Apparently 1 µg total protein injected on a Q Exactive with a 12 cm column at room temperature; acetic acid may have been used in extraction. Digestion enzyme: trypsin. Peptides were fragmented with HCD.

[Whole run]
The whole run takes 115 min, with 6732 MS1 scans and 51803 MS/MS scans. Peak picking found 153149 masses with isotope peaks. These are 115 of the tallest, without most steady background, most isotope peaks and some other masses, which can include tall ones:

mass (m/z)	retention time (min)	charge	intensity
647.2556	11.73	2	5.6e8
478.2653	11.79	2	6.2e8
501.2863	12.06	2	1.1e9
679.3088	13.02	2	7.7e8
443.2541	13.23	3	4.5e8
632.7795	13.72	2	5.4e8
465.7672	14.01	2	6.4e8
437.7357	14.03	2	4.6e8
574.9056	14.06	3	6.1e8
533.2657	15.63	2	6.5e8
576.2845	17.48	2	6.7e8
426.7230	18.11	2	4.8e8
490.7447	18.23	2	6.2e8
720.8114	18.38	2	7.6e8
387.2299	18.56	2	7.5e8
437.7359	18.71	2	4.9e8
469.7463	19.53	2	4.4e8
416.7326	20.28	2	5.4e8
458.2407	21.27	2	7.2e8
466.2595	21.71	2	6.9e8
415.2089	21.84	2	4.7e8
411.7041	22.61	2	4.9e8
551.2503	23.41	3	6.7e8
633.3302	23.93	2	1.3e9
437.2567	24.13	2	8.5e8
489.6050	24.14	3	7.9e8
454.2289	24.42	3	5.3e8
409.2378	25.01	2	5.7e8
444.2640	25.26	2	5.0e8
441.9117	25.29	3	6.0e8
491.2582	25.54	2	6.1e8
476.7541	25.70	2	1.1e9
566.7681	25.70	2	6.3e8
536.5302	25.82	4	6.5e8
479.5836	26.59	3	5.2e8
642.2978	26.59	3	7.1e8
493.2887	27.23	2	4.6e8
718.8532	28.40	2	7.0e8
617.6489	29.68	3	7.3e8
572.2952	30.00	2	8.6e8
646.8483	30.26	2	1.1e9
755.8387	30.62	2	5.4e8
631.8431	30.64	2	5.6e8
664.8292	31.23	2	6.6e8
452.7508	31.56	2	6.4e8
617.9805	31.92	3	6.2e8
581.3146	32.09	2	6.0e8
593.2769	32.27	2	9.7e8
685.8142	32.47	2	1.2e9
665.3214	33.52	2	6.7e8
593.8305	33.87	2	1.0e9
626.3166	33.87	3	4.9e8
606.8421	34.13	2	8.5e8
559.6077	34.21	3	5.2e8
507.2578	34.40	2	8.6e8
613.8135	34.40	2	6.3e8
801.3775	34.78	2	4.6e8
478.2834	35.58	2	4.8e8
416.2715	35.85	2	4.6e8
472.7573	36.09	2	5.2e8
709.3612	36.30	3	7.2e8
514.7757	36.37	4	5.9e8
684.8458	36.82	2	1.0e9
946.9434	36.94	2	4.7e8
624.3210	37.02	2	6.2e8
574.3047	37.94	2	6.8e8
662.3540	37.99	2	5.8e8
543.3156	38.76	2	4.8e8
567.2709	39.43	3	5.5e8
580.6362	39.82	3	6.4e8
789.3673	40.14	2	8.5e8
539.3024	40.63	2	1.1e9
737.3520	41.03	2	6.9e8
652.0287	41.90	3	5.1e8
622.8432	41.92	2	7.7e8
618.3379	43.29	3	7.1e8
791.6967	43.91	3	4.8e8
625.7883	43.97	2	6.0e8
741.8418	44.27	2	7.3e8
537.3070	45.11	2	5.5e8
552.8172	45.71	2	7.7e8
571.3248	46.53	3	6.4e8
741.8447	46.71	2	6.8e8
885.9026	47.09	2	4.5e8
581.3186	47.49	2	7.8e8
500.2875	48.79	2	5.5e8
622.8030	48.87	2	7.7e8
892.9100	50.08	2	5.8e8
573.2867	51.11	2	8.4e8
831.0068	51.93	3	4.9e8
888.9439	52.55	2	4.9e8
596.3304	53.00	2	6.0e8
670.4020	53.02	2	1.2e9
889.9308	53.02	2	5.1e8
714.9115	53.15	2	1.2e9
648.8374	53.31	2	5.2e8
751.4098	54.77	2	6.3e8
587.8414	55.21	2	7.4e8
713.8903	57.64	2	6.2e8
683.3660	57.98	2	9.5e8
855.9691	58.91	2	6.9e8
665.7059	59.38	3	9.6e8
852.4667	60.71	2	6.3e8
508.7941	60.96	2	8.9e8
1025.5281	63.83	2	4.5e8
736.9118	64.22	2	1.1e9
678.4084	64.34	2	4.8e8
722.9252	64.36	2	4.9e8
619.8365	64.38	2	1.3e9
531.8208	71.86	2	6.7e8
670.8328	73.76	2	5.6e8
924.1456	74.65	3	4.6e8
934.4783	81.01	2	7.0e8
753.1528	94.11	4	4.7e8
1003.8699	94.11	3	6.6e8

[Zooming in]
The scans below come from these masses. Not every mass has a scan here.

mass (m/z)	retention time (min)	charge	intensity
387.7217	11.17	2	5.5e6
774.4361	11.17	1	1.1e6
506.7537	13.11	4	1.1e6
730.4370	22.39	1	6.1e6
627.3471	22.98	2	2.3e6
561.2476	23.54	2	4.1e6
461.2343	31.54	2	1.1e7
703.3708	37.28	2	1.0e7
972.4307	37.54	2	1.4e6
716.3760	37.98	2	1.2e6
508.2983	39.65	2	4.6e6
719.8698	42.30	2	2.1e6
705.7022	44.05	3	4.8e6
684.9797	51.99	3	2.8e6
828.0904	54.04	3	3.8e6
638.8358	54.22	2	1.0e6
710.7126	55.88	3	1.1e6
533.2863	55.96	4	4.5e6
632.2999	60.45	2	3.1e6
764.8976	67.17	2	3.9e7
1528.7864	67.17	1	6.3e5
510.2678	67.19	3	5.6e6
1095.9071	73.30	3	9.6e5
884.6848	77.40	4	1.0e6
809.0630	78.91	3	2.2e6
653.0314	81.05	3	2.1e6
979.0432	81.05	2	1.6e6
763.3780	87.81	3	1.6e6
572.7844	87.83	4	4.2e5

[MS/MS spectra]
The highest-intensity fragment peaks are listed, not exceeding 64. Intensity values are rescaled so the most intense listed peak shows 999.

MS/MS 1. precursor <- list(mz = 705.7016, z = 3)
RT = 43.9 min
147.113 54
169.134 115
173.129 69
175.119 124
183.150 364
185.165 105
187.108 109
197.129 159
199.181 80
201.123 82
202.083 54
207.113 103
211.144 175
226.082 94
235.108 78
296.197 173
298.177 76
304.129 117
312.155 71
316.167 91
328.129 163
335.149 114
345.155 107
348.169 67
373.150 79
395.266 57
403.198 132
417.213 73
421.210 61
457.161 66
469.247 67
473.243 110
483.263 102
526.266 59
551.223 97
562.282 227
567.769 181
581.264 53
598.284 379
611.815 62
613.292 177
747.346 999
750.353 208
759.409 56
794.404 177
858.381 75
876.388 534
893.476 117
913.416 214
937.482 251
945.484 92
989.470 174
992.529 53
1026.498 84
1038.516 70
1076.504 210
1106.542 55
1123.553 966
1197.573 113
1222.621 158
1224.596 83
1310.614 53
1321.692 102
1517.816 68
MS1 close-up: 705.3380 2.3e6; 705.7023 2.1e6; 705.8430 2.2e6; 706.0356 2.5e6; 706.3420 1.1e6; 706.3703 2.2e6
Plausible peptides:
1) PLSNADPVVVPIYHSSTYR: confident, 99%
Labelled peaks:
y1	175.119
y4	526.266
y5	613.292
y6	750.353
y7	913.416
y8	1026.498
y9	1123.553
y9^2+	562.282
y10	1222.621
y10^2+	611.815
y11	1321.692
y13	1517.816
y13^2+	759.409
b2	211.144
b3	298.177
b6	598.284
b8	794.404
b9	893.476
b6-17	581.264
a2	183.150
PV-28 internal	169.134
LS-28 internal	173.129
PV internal	197.129
LS internal	201.123
SN internal	202.083
PVV internal	296.197
DPV internal	312.155
PVVV internal	395.266

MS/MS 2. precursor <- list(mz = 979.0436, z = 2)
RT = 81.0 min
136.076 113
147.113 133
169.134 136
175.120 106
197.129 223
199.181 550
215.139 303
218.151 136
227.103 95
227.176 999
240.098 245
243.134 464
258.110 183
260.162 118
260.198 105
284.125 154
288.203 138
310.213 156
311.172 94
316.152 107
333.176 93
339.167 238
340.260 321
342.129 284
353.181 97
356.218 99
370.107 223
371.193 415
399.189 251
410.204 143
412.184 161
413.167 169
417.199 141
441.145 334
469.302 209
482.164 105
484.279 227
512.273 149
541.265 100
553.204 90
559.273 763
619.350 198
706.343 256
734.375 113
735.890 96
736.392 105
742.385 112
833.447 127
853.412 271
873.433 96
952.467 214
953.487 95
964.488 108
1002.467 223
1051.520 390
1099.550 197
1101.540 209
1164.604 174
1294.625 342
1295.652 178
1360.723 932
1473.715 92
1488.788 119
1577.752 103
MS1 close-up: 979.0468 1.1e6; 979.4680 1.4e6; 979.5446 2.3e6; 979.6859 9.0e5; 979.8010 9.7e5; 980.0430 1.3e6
Plausible peptides:
1) LILEQPVLSMVDMEVIK: confident, 99%
Labelled peaks:
y1	147.113
y2	260.198
y5	619.350
y6	734.375
y7	833.447
y8	964.488
y9	1051.520
y10	1164.604
y12	1360.723
y13	1488.788
b2	227.176
b3	340.260
b4	469.302
y13-18^2+	735.890
a2	199.181
PVL internal	310.213
LEQ-18 internal	353.181
ILE internal	356.218
LEQ internal	371.193
ILEQ internal	484.279
y13-18^2+ isotope	736.392

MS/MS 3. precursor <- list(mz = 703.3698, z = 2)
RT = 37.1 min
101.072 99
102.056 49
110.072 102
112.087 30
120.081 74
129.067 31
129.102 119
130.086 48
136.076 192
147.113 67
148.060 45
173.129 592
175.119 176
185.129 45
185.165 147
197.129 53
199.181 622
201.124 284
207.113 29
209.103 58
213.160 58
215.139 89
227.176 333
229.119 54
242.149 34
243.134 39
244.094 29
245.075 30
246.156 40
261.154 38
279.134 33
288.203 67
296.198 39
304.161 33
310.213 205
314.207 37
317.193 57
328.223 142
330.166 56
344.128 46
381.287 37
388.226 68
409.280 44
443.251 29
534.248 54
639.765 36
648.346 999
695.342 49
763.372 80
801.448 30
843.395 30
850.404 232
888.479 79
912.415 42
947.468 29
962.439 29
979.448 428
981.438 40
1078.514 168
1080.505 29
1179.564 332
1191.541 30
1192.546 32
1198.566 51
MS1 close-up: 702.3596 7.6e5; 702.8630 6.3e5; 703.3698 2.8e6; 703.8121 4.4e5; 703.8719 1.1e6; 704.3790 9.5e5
Plausible peptides:
1) LITVESDPYAAAR: confident, 99%
Labelled peaks:
y1	175.119
y2	246.156
y3	317.193
y4	388.226
y6	648.346
y7	763.372
y8	850.404
y9	979.448
y10	1078.514
y11	1179.564
b2	227.176
b3	328.223
b3-18	310.213
b4-18	409.280
a2	199.181
TV-28 internal	173.129
IT-18 internal	197.129
TV internal	201.124
IT internal	215.139
VE internal	229.119
ITV-18 internal	296.198
ITV internal	314.207
TVE internal	330.166
ITVE internal	443.251
imm(E)	102.056
imm(R-17)	112.087
imm(Y)	136.076

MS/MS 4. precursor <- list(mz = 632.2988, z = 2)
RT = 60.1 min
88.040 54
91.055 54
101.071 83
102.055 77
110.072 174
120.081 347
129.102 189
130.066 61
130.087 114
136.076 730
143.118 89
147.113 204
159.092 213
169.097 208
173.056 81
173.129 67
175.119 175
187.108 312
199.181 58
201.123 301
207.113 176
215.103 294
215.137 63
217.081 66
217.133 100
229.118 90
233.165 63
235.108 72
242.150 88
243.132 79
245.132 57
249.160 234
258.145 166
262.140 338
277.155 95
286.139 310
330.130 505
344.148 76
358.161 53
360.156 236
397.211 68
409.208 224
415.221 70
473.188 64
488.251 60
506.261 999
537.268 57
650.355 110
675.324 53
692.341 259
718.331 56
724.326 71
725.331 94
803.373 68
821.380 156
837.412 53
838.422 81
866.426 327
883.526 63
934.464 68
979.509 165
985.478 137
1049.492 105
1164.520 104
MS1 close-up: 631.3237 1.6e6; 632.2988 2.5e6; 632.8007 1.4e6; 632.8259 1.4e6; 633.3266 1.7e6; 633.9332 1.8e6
Plausible peptides:
1) VDDIEWPFDK: confident, 99%
Labelled peaks:
y1	147.113
y2	262.140
y3	409.208
y4	506.261
y5	692.341
y6	821.380
y7	934.464
y8	1049.492
y9	1164.520
b2	215.103
b3	330.130
y1-18	129.102
y1-17	130.087
y4-18	488.251
y6-18	803.373
a2	187.108
DI-28 internal	201.123
DI internal	229.118
IE internal	243.132
DDI internal	344.148
DIE internal	358.161
PFD internal	360.156
DDIE internal	473.188
imm(D)	88.040
imm(E)	102.055
imm(F)	120.081
imm(W)	159.092

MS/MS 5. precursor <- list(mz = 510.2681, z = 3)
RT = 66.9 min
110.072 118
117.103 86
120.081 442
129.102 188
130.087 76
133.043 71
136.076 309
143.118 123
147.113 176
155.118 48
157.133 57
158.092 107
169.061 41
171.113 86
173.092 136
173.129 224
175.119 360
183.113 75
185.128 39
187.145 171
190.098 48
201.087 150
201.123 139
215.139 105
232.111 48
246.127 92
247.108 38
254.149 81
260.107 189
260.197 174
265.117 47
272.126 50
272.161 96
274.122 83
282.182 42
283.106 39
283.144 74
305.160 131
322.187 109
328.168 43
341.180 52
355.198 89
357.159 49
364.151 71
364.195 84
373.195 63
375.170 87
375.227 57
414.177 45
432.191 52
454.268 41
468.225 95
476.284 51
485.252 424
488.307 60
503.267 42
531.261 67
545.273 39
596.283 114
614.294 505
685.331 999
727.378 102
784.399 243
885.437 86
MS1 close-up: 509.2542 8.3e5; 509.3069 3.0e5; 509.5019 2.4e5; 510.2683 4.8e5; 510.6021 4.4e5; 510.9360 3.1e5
Plausible peptides:
1) VC[Carbamidomethyl]LTGLTVAEYFR: confident, 99%
Labelled peaks:
y1	175.119
y2	322.187
y3	485.252
y4	614.294
y5	685.331
y6	784.399
b2	260.107
b3	373.195
b5	531.261
y1-17	158.092
y2-17	305.160
y3-17	468.225
y4-18	596.283
b7-18	727.378
a2	232.111
a5	503.267
GL-28 internal	143.118
GL internal	171.113
AE-28 internal	173.092
TV-28 internal	173.129
TV-18 internal	183.113
LT-28 internal	187.145
AE internal	201.087
TV internal	201.123
LT internal	215.139
C[Carbamidomethyl]L-28 internal	246.127
LTG-18 internal	254.149
LTG internal	272.161
C[Carbamidomethyl]L internal	274.122
C[Carbamidomethyl]LT-18 internal	357.159
AEY internal	364.151
C[Carbamidomethyl]LT internal	375.170
C[Carbamidomethyl]LTG internal	432.191
imm(F)	120.081
imm(C(cam))	133.043
imm(Y)	136.076

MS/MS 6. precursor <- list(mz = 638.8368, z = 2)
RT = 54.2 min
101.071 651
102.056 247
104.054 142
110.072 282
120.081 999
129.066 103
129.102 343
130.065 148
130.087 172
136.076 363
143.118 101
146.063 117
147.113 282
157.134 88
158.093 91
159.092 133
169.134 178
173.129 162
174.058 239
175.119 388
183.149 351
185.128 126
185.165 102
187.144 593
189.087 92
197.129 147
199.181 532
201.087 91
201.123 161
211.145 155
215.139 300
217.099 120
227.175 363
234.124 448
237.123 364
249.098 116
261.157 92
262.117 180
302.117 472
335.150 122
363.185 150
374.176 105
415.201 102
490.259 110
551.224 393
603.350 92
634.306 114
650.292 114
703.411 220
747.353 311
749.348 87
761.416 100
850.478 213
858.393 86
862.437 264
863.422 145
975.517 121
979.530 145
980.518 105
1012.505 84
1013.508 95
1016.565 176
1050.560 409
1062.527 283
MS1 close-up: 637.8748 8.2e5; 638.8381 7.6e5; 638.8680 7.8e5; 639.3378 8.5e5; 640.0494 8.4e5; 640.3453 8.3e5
Plausible peptides:
1) [Acetyl]-MQITSALTQNK: fairly confident, 90%
Labelled peaks:
y1	147.113
y2	261.157
y4	490.259
y5	603.350
y7	761.416
b1	174.058
b2	302.117
b3	415.201
y1-18	129.102
y1-17	130.087
a1	146.063
imm(Q)	101.071
imm(M)	104.054

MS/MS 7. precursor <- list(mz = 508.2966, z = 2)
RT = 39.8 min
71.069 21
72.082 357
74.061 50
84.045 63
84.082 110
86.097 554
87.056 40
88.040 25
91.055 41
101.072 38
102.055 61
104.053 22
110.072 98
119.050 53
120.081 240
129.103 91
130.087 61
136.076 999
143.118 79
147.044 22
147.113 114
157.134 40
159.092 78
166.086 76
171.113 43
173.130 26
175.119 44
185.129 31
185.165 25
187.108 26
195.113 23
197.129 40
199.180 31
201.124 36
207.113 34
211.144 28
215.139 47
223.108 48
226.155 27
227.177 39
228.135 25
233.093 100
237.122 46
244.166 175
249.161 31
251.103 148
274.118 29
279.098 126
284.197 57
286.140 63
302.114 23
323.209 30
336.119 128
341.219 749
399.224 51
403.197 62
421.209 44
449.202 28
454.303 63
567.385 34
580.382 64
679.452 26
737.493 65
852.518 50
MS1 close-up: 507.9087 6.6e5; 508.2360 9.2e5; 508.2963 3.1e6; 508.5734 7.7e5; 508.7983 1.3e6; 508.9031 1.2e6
Plausible peptides:
1) YDGIILPPK: confident, 99%
Labelled peaks:
y1	147.113
y2	244.166
y3	341.219
y4	454.303
y5	567.385
y5^2+	284.197
y7	737.493
y8	852.518
b2	279.098
b3	336.119
b4	449.202
y1-18	129.103
y1-17	130.087
y2-18	226.155
y3-18	323.209
a2	251.103
a4	421.209
GI-28 internal	143.118
GI internal	171.113
PP internal	195.113
II-28 internal	199.180
LP internal	211.144
II internal	227.177
DGI internal	286.140
DGII internal	399.224
imm(K-17)	84.082
imm(L/I)	86.097
imm(D)	88.040
imm(Y)	136.076

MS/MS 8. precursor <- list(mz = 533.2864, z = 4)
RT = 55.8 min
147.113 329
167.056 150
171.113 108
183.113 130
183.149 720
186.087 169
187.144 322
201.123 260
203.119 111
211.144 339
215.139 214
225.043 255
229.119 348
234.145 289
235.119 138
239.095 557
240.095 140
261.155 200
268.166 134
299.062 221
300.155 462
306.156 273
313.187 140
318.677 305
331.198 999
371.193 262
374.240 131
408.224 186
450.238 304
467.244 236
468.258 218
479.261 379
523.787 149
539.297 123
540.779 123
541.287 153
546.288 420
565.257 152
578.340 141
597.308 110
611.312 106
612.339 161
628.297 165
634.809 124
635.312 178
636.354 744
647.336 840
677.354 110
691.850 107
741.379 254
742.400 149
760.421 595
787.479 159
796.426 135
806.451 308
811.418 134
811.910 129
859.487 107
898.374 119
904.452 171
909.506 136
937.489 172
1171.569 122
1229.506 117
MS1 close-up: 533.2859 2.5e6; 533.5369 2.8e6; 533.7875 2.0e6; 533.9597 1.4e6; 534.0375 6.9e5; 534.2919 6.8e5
Plausible peptides:
1) LPLGQATIDHFMGLPAHPSK: confident, 99%
Labelled peaks:
y1	147.113
y2	234.145
y3	331.198
y4	468.258
y5	539.297
y6	636.354
y6^2+	318.677
y8	806.451
y9	937.489
y11^2+	611.312
y15^2+	811.418
y15^3+	541.287
b2	211.144
b9	909.506
b10^2+	523.787
b15^2+	796.426
y3-18	313.187
y4-18	450.238
a2	183.149
PLG internal	268.166
PAH internal	306.156

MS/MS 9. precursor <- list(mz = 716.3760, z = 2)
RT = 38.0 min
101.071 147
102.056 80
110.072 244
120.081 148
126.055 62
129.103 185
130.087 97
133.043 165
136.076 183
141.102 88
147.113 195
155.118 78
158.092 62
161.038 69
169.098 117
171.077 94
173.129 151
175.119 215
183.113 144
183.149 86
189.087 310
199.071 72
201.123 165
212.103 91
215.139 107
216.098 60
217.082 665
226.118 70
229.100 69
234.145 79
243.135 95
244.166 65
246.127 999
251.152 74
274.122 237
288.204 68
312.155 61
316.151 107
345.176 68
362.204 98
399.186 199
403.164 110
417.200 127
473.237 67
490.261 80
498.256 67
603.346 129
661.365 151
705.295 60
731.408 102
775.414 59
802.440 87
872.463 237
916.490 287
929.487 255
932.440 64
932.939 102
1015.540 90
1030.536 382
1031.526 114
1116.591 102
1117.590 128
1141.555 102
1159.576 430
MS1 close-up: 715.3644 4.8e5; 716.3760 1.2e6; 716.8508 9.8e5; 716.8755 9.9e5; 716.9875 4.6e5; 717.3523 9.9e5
Plausible peptides:
1) SEVTVNAQLQQSK: confident, 99%
Labelled peaks:
y1	147.113
y2	234.145
y3	362.204
y4	490.261
y5	603.346
y6	731.408
y7	802.440
y8	916.490
y9	1015.540
y10	1116.591
b2	217.082
b3	316.151
b4	417.200
y1-18	129.103
y1-17	130.087
y3-17	345.176
y4-17	473.237
b2-18	199.071
b4-18	399.186
b5-18	498.256
a2	189.087
imm(Q)	101.071
imm(E)	102.056
y10 isotope	1117.590
Probably co-isolated: C[Carbamidomethyl]IETGPNPEFIR (2+, m/z 716.85): y1 175.119, b2 274.122, y2 288.204, b3 403.164, y5 661.365, y6 775.414, y7 872.463, y8 929.487, y9 1030.536, y10 1159.576

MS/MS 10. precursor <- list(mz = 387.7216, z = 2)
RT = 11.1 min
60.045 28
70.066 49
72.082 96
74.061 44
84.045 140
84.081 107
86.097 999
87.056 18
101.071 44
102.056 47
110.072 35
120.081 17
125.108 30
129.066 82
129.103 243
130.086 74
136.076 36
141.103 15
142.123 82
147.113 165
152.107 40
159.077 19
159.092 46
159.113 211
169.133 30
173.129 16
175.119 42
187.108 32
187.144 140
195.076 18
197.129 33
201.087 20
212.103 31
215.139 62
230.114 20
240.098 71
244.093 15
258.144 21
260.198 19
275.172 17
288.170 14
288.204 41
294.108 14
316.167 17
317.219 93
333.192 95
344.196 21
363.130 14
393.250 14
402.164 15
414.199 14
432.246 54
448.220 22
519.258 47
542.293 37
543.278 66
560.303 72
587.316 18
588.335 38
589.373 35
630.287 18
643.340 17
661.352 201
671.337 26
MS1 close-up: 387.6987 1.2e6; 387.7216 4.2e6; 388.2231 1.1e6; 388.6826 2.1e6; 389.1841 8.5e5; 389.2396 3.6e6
Plausible peptides:
1) LTQDGLK: confident, 99%
Labelled peaks:
y1	147.113
y2	260.198
y3	317.219
y4	432.246
y5	560.303
y6	661.352
b2	215.139
y1-18	129.103
y1-17	130.086
y5-18	542.293
y5-17	543.278
y6-18	643.340
b2-18	197.129
a2	187.144
TQ-18 internal	212.103
TQ internal	230.114
QD internal	244.093
TQDG internal	402.164
QDGL internal	414.199
imm(T)	74.061
imm(Q-17)	84.045
imm(K-17)	84.081
imm(L/I)	86.097
imm(Q)	101.071

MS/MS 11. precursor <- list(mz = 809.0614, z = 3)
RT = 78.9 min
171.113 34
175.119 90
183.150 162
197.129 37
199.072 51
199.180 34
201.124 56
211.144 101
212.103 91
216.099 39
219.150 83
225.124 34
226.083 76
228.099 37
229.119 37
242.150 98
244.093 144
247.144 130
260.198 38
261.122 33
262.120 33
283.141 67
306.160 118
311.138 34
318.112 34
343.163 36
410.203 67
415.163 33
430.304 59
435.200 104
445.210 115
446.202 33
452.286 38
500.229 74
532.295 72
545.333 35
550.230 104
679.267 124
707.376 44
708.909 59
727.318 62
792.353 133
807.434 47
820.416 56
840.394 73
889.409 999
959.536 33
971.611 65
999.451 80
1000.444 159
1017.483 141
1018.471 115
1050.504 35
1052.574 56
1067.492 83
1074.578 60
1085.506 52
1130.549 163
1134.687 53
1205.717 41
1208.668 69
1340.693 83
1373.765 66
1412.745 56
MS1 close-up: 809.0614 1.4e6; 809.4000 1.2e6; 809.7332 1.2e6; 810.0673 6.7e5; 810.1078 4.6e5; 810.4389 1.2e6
Plausible peptides:
1) VFYMEGITGSPIIQPLEDEMR: fairly confident, 90%
Labelled peaks:
y1	175.119
y2	306.160
y3	435.200
y4	550.230
y5	679.267
y6	792.353
y7	889.409
y7^2+	445.210
y8	1017.483
y9	1130.549
y11	1340.693
b2	247.144
b3	410.203
b6	727.318
b7	840.394
b10	1085.506
y8-18	999.451
y8-17	1000.444
y8-18^2+	500.229
b10-18	1067.492
a2	219.150
GI internal	171.113
PI-28 internal	183.150
PI internal	211.144
IQ internal	242.150
FY internal	311.138
MEG internal	318.112
TGSP internal	343.163
PIIQ internal	452.286

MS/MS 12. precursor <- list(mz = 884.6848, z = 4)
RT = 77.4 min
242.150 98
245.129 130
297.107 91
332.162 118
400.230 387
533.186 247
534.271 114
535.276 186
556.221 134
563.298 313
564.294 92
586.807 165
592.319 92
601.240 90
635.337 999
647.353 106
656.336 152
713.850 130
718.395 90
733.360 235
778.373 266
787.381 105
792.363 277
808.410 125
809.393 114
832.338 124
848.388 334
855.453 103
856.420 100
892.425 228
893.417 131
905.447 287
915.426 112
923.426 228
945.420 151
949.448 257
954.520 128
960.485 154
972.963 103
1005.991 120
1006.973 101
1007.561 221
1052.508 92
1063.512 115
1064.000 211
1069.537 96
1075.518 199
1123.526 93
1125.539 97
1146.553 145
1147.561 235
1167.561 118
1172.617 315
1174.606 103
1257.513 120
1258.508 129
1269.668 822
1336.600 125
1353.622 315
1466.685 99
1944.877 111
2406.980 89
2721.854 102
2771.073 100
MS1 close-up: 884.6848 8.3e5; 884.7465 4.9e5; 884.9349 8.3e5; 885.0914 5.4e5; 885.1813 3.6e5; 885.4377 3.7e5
Plausible peptides:
1) SAYPFSTFLDQHSGQLNASDVPPELWHSLYK as its M+1 isotope: tentative, 55%
Labelled peaks:
y5	647.353
y9	1172.617
y9^2+	586.807
y10	1269.668
y10^2+	635.337
AYP internal	332.162

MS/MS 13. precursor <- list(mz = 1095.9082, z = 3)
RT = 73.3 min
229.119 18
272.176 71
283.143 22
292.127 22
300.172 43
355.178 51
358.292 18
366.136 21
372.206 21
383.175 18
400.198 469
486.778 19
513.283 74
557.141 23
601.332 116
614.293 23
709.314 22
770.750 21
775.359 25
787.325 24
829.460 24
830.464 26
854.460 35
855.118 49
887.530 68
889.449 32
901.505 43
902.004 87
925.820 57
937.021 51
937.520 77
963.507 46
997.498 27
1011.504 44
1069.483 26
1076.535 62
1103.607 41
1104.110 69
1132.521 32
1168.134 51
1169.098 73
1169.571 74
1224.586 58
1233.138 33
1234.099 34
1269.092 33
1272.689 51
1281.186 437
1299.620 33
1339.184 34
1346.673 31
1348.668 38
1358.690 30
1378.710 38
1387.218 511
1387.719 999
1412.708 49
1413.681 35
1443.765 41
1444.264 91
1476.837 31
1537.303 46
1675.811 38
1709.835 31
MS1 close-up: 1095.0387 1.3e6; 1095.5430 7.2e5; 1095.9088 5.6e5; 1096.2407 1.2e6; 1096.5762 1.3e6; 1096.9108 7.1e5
Plausible peptides: unassigned

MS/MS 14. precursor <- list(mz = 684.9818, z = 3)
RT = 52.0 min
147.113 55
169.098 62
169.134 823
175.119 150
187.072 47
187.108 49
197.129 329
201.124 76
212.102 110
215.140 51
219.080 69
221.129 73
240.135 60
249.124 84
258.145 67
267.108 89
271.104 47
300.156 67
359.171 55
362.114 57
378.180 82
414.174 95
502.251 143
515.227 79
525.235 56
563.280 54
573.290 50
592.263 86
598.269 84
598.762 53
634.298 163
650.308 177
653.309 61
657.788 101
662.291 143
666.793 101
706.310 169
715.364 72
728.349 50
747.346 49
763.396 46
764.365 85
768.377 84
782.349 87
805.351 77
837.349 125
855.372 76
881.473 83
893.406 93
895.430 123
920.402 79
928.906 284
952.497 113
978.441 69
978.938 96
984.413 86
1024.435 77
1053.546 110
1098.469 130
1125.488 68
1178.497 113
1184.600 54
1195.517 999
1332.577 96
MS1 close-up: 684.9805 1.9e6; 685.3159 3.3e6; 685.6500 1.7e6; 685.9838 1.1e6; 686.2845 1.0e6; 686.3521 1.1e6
Plausible peptides:
1) PVFTFEHPNFMNSSNER: confident, 99%
Labelled peaks:
y1	175.119
y6	706.310
y7	837.349
y8	984.413
y9	1098.469
y10	1195.517
y10^2+	598.269
y11	1332.577
y11^2+	666.793
y14^2+	855.372
y15^2+	928.906
y16^2+	978.441
b2	197.129
y10-17	1178.497
y11-18^2+	657.788
a2	169.134
PN internal	212.102
FT-28 internal	221.129
FT internal	249.124
EH internal	267.108
PNF internal	359.171
TFEH internal	515.227
FTFE internal	525.235
y16^2+ isotope	978.938

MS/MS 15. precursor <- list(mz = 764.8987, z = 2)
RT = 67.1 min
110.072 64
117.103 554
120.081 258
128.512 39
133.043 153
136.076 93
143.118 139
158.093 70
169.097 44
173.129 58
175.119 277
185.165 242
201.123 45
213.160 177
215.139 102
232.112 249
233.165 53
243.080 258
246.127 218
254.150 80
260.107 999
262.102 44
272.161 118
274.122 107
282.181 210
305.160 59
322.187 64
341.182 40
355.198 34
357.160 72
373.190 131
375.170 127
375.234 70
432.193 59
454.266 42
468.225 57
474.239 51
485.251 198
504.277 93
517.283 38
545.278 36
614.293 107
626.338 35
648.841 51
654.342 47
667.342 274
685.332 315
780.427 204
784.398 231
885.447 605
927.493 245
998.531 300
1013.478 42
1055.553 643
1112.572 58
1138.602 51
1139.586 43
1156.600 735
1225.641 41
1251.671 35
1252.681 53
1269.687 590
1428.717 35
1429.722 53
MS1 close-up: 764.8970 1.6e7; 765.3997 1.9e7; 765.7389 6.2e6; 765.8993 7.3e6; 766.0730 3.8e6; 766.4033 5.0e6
The same neutral mass as scan 5, in a different charge state and at about the same time. Recurring here: that scan's b2, b3, y1, y2, y3, y4, y5 and y6.
Plausible peptides:
1) VC[Carbamidomethyl]LTGLTVAEYFR: confident, 99%
Labelled peaks:
y1	175.119
y2	322.187
y3	485.251
y4	614.293
y5	685.332
y6	784.398
y7	885.447
y8	998.531
y9	1055.553
y10	1156.600
y11	1269.687
y12	1429.722
b2	260.107
b3	373.190
b4	474.239
y1-17	158.093
y2-17	305.160
y3-17	468.225
y11-18	1251.671
b6-18	626.338
a2	232.112
TV-28 internal	173.129
TV internal	201.123
LT internal	215.139
C[Carbamidomethyl]L-28 internal	246.127
LTG-18 internal	254.150
LTG internal	272.161
C[Carbamidomethyl]L internal	274.122
C[Carbamidomethyl]LT-18 internal	357.160
C[Carbamidomethyl]LT internal	375.170
C[Carbamidomethyl]LTG internal	432.193
imm(F)	120.081
imm(C(cam))	133.043
imm(Y)	136.076
y11-18 isotope	1252.681
Probably co-isolated: VLAQGIHFSASNAAFLYETVR (3+, m/z 765.40): b2 213.160, y3 375.234, y4 504.277, y5 667.342, y6 780.427, y7 927.493, b12 1225.641, y13 1428.717

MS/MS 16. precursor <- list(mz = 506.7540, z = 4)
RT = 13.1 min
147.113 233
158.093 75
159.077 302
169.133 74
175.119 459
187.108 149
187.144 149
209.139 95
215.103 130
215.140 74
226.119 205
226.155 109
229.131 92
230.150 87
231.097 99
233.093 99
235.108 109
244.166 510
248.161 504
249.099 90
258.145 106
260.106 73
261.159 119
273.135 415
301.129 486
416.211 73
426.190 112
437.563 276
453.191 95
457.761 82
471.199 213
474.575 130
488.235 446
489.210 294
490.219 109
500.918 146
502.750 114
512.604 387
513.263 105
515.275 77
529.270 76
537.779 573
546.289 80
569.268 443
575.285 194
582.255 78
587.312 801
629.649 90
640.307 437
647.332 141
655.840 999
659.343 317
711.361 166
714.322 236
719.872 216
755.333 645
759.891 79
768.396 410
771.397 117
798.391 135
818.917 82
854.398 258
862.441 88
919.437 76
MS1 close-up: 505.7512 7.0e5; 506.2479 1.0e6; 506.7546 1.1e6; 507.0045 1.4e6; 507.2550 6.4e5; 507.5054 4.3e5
Plausible peptides:
1) HYSTPQHVC[Carbamidomethyl]VRPATTNR: confident, 99%
Labelled peaks:
y1	175.119
y6	659.343
y8^2+	457.761
y9^2+	537.779
y10^2+	587.312
y11^2+	655.840
y11^3+	437.563
y12^2+	719.872
y13^2+	768.396
y13^3+	512.604
y14^2+	818.917
y14^3+	546.289
y15^2+	862.441
y15^3+	575.285
y16^3+	629.649
b2	301.129
b4	489.210
b6	714.322
b7^2+	426.190
b12^3+	488.235
y1-17	158.093
y9-17^2+	529.270
y11-17^2+	647.332
y12-17^2+	711.361
y13-17^2+	759.891
b4-18	471.199
a2	273.135
PQ internal	226.119
VC[Carbamidomethyl] internal	260.106
C[Carbamidomethyl]VR internal	416.211
C[Carbamidomethyl]VRP internal	513.263
VC[Carbamidomethyl]VR internal	515.275

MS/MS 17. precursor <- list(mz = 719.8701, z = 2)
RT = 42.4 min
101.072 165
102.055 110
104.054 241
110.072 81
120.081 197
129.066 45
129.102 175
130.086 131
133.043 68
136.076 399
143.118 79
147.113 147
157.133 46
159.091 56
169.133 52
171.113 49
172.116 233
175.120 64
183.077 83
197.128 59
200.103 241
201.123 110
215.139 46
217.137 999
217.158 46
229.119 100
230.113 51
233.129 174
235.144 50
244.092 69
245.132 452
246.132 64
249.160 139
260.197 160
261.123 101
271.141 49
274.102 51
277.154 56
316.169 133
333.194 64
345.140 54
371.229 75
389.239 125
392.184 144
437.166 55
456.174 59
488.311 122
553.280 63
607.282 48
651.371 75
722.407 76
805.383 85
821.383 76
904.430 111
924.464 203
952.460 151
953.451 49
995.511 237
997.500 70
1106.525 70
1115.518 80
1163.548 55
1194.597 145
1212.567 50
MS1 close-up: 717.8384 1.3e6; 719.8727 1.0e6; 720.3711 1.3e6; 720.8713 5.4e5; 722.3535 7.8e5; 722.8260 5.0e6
Plausible peptides:
1) MLAQASDAYVELK: confident, 99%
Labelled peaks:
y1	147.113
y2	260.197
y3	389.239
y4	488.311
y5	651.371
y6	722.407
y8	924.464
y9	995.511
y11	1194.597
b2	245.132
b3	316.169
y1-18	129.102
y1-17	130.086
y3-18	371.229
y10-17	1106.525
y10-18^2+	553.280
a2	217.137
AQ internal	200.103
VE-28 internal	201.123
VE internal	229.119
AQA internal	271.141
ASD internal	274.102
ASDA internal	345.140
YVE internal	392.184
SDAY internal	437.166
imm(Q)	101.072
imm(E)	102.055
imm(M)	104.054
imm(Y)	136.076

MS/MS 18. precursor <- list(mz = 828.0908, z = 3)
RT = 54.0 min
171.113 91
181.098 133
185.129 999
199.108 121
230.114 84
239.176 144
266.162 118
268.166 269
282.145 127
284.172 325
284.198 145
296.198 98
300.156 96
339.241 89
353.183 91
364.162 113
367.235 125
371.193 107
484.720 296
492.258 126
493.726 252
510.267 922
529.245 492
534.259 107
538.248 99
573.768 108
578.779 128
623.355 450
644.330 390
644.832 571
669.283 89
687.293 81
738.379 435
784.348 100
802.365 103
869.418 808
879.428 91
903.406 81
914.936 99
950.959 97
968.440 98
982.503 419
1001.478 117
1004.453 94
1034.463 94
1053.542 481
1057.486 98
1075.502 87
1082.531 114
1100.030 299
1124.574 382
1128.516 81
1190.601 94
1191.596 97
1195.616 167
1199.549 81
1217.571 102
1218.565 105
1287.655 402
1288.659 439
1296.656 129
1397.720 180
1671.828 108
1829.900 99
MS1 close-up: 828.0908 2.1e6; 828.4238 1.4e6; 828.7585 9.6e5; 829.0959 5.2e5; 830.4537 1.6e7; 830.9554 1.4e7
Plausible peptides:
1) IAVPTTAGTGSETTAAAIMDLPEHK: confident, 99%
Labelled peaks:
y2	284.172
y4	510.267
y5	623.355
y6	738.379
y7	869.418
y8	982.503
y9	1053.542
y10	1124.574
y11	1195.616
y12	1296.656
y13	1397.720
y18^2+	914.936
y22^2+	1100.030
b2	185.129
b3	284.198
b14	1287.655
y2-18	266.162
y4-18	492.258
AV internal	171.113
PT-18 internal	181.098
PT internal	199.108
TAG internal	230.114
AVP internal	268.166
PTT-18 internal	282.145
PTT internal	300.156
PEH internal	364.162
PTTA internal	371.193
b14 isotope	1288.659

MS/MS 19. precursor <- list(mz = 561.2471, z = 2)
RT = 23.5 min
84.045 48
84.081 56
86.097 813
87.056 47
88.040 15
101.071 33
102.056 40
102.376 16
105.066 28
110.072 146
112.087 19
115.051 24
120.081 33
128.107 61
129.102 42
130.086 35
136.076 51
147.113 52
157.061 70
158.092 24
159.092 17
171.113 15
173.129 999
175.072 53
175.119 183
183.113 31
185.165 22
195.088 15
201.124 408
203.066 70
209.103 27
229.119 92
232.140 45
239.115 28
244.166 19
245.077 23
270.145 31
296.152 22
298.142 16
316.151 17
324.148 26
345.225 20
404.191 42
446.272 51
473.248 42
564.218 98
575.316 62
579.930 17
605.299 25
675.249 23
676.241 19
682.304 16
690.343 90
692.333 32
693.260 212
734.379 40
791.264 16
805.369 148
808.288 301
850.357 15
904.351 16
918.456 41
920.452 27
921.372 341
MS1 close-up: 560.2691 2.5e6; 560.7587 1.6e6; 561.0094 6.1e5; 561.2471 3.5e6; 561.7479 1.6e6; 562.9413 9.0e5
Plausible peptides:
1) SILDEC[Carbamidomethyl]NDR: confident, 99%
Labelled peaks:
y1	175.119
y3	404.191
y4	564.218
y5	693.260
y6	808.288
y7	921.372
b2	201.124
y1-17	158.092
y5-18	675.249
y5-17	676.241
y6-17	791.264
y7-17	904.351
b2-18	183.113
a2	173.129
LD internal	229.119
DE internal	245.077
imm(E-18)	84.045
imm(L/I)	86.097
imm(N)	87.056
imm(D)	88.040
imm(E)	102.056
imm(R-17)	112.087
Probably co-isolated: SDLDDETIGR (2+, m/z 560.76): b2 203.066, y2 232.140, b3 316.151, y3 345.225, y4 446.272, y5 575.316, y6 690.343, y7 805.369, y8 918.456

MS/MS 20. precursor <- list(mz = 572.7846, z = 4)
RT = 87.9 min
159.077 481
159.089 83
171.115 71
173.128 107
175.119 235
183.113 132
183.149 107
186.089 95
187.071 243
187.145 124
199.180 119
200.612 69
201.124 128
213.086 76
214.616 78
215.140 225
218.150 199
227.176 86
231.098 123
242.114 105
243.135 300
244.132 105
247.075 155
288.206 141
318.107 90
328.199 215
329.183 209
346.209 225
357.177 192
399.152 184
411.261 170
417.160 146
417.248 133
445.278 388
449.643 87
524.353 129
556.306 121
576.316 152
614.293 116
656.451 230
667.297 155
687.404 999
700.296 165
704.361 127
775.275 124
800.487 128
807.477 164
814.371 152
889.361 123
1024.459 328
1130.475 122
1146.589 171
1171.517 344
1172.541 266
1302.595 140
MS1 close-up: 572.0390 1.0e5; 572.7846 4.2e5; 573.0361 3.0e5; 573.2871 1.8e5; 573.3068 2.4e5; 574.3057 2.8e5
Plausible peptides:
1) DATEILHEDFMDAILEVQAK: fairly confident, 90%
Labelled peaks:
y2	218.150
y3	346.209
y4	445.278
y6	687.404
y7	800.487
b2	187.071
b4	417.160
b9	1024.459
b10	1171.517
y2-17	201.124
y3-18	328.199
y3-17	329.183
y5-18	556.306
b4-18	399.152
b12-18^2+	700.296
a2	159.077
IL-28 internal	199.180
TE-18 internal	213.086
EI-28 internal	215.140
IL internal	227.176
TE internal	231.098
EI internal	243.135
MD internal	247.075
EVQ internal	357.177

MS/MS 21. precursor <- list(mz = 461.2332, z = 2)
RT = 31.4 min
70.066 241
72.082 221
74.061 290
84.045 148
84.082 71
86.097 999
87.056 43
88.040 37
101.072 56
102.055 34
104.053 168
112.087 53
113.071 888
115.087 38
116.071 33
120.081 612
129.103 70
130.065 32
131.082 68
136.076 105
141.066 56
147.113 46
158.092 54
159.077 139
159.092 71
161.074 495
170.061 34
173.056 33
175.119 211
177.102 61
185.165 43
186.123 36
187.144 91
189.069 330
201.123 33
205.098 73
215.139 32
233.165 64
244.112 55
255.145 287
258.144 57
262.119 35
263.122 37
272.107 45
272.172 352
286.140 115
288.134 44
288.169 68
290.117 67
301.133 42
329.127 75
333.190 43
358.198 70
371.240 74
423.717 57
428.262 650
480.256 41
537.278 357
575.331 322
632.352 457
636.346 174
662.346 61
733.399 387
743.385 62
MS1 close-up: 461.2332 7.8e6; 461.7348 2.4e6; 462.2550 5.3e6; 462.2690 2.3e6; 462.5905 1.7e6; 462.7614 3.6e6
Plausible peptides:
1) GMTGFGVPR: confident, 99%
Labelled peaks:
y1	175.119
y2	272.172
y3	371.240
y4	428.262
y5	575.331
y5^2+	288.169
y6	632.352
y7	733.399
b2	189.069
b3	290.117
y1-17	158.092
y2-17	255.145
y7-18^2+	358.198
y8-18^2+	423.717
b3-18	272.107
b4-18	329.127
a2	161.074
a3	262.119
TG-28 internal	131.082
TG-18 internal	141.066
TG internal	159.077
GF-28 internal	177.102
GF internal	205.098
imm(P)	70.066
imm(V)	72.082
imm(T)	74.061
imm(M)	104.053
imm(R-17)	112.087
imm(F)	120.081

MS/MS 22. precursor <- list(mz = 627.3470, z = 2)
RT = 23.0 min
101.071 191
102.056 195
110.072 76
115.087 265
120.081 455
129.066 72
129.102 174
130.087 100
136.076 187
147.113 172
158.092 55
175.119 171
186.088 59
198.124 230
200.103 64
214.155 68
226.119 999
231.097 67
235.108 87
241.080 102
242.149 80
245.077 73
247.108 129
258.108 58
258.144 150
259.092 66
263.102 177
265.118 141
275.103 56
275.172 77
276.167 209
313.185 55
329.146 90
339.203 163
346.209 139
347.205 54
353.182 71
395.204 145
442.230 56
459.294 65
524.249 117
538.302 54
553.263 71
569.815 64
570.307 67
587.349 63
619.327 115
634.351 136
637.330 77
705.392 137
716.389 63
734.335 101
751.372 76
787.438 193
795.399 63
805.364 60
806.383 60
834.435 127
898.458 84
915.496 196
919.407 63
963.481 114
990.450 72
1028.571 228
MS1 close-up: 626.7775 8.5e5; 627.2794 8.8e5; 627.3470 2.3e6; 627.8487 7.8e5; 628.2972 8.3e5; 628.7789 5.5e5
Plausible peptides:
1) PQIQAEQLAQK: confident, 99%
Labelled peaks:
y1	147.113
y2	275.172
y3	346.209
y4	459.294
y5	587.349
y6	716.389
y7	787.438
y8	915.496
y9	1028.571
b2	226.119
b3	339.203
b5	538.302
b7	795.399
y1-18	129.102
y1-17	130.087
y2-17	258.144
y8-17	898.458
y10-18^2+	569.815
y10-17^2+	570.307
a2	198.124
IQA internal	313.185
QAE internal	329.146
IQAE internal	442.230
imm(Q)	101.071
imm(E)	102.056

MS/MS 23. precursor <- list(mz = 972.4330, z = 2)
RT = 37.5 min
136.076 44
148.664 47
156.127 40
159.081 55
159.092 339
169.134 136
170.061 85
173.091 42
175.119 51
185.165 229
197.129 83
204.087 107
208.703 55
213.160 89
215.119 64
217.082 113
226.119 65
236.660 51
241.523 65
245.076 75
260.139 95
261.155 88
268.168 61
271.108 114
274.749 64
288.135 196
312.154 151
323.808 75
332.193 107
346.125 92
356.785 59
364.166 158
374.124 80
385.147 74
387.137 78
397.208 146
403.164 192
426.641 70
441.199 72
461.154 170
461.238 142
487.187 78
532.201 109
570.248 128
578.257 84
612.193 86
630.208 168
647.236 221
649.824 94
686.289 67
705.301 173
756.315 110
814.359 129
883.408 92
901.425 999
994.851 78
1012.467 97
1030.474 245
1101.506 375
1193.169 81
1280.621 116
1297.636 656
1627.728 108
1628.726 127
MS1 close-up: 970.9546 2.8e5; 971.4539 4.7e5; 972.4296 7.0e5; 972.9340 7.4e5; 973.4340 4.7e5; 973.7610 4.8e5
Plausible peptides:
1) WTDEDPVAEPVDEEANK: confident, 99%
Labelled peaks:
y2	261.155
y3	332.193
y4	461.238
y6	705.301
y8	901.425
y9	1030.474
y10	1101.506
y12	1297.636
b2	288.135
b3	403.164
b4	532.201
b5	647.236
y8-18	883.408
y9-18	1012.467
y12-17	1280.621
b3-18	385.147
a2	260.139
PV-28 internal	169.134
PV internal	197.129
TD internal	217.082
DE internal	245.076
PVA internal	268.168
DPV internal	312.154
TDE internal	346.125
PVAE internal	397.208
EDPV internal	441.199
TDED internal	461.154
imm(W)	159.092

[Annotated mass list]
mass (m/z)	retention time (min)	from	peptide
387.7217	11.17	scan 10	LTQDGLK
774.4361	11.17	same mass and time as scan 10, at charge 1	LTQDGLK
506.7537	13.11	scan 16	HYSTPQHVC[Carbamidomethyl]VRPATTNR
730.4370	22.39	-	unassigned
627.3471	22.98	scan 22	PQIQAEQLAQK
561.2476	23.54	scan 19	SILDEC[Carbamidomethyl]NDR
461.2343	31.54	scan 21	GMTGFGVPR
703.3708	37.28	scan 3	LITVESDPYAAAR
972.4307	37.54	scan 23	WTDEDPVAEPVDEEANK
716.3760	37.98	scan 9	SEVTVNAQLQQSK
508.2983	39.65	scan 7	YDGIILPPK
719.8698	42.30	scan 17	MLAQASDAYVELK
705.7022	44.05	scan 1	PLSNADPVVVPIYHSSTYR
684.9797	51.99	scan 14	PVFTFEHPNFMNSSNER
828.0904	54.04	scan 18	IAVPTTAGTGSETTAAAIMDLPEHK
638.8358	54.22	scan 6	[Acetyl]-MQITSALTQNK
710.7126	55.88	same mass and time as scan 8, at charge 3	LPLGQATIDHFMGLPAHPSK
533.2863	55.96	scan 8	LPLGQATIDHFMGLPAHPSK
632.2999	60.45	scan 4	VDDIEWPFDK
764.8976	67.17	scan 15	VC[Carbamidomethyl]LTGLTVAEYFR
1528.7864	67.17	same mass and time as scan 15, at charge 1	VC[Carbamidomethyl]LTGLTVAEYFR
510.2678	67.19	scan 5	VC[Carbamidomethyl]LTGLTVAEYFR
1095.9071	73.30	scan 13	unassigned
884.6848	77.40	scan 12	SAYPFSTFLDQHSGQLNASDVPPELWHSLYK as its M+1 isotope (uncertain)
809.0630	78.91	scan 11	VFYMEGITGSPIIQPLEDEMR
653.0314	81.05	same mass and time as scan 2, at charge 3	LILEQPVLSMVDMEVIK
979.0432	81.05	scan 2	LILEQPVLSMVDMEVIK
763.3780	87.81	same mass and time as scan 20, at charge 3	DATEILHEDFMDAILEVQAK
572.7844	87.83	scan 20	DATEILHEDFMDAILEVQAK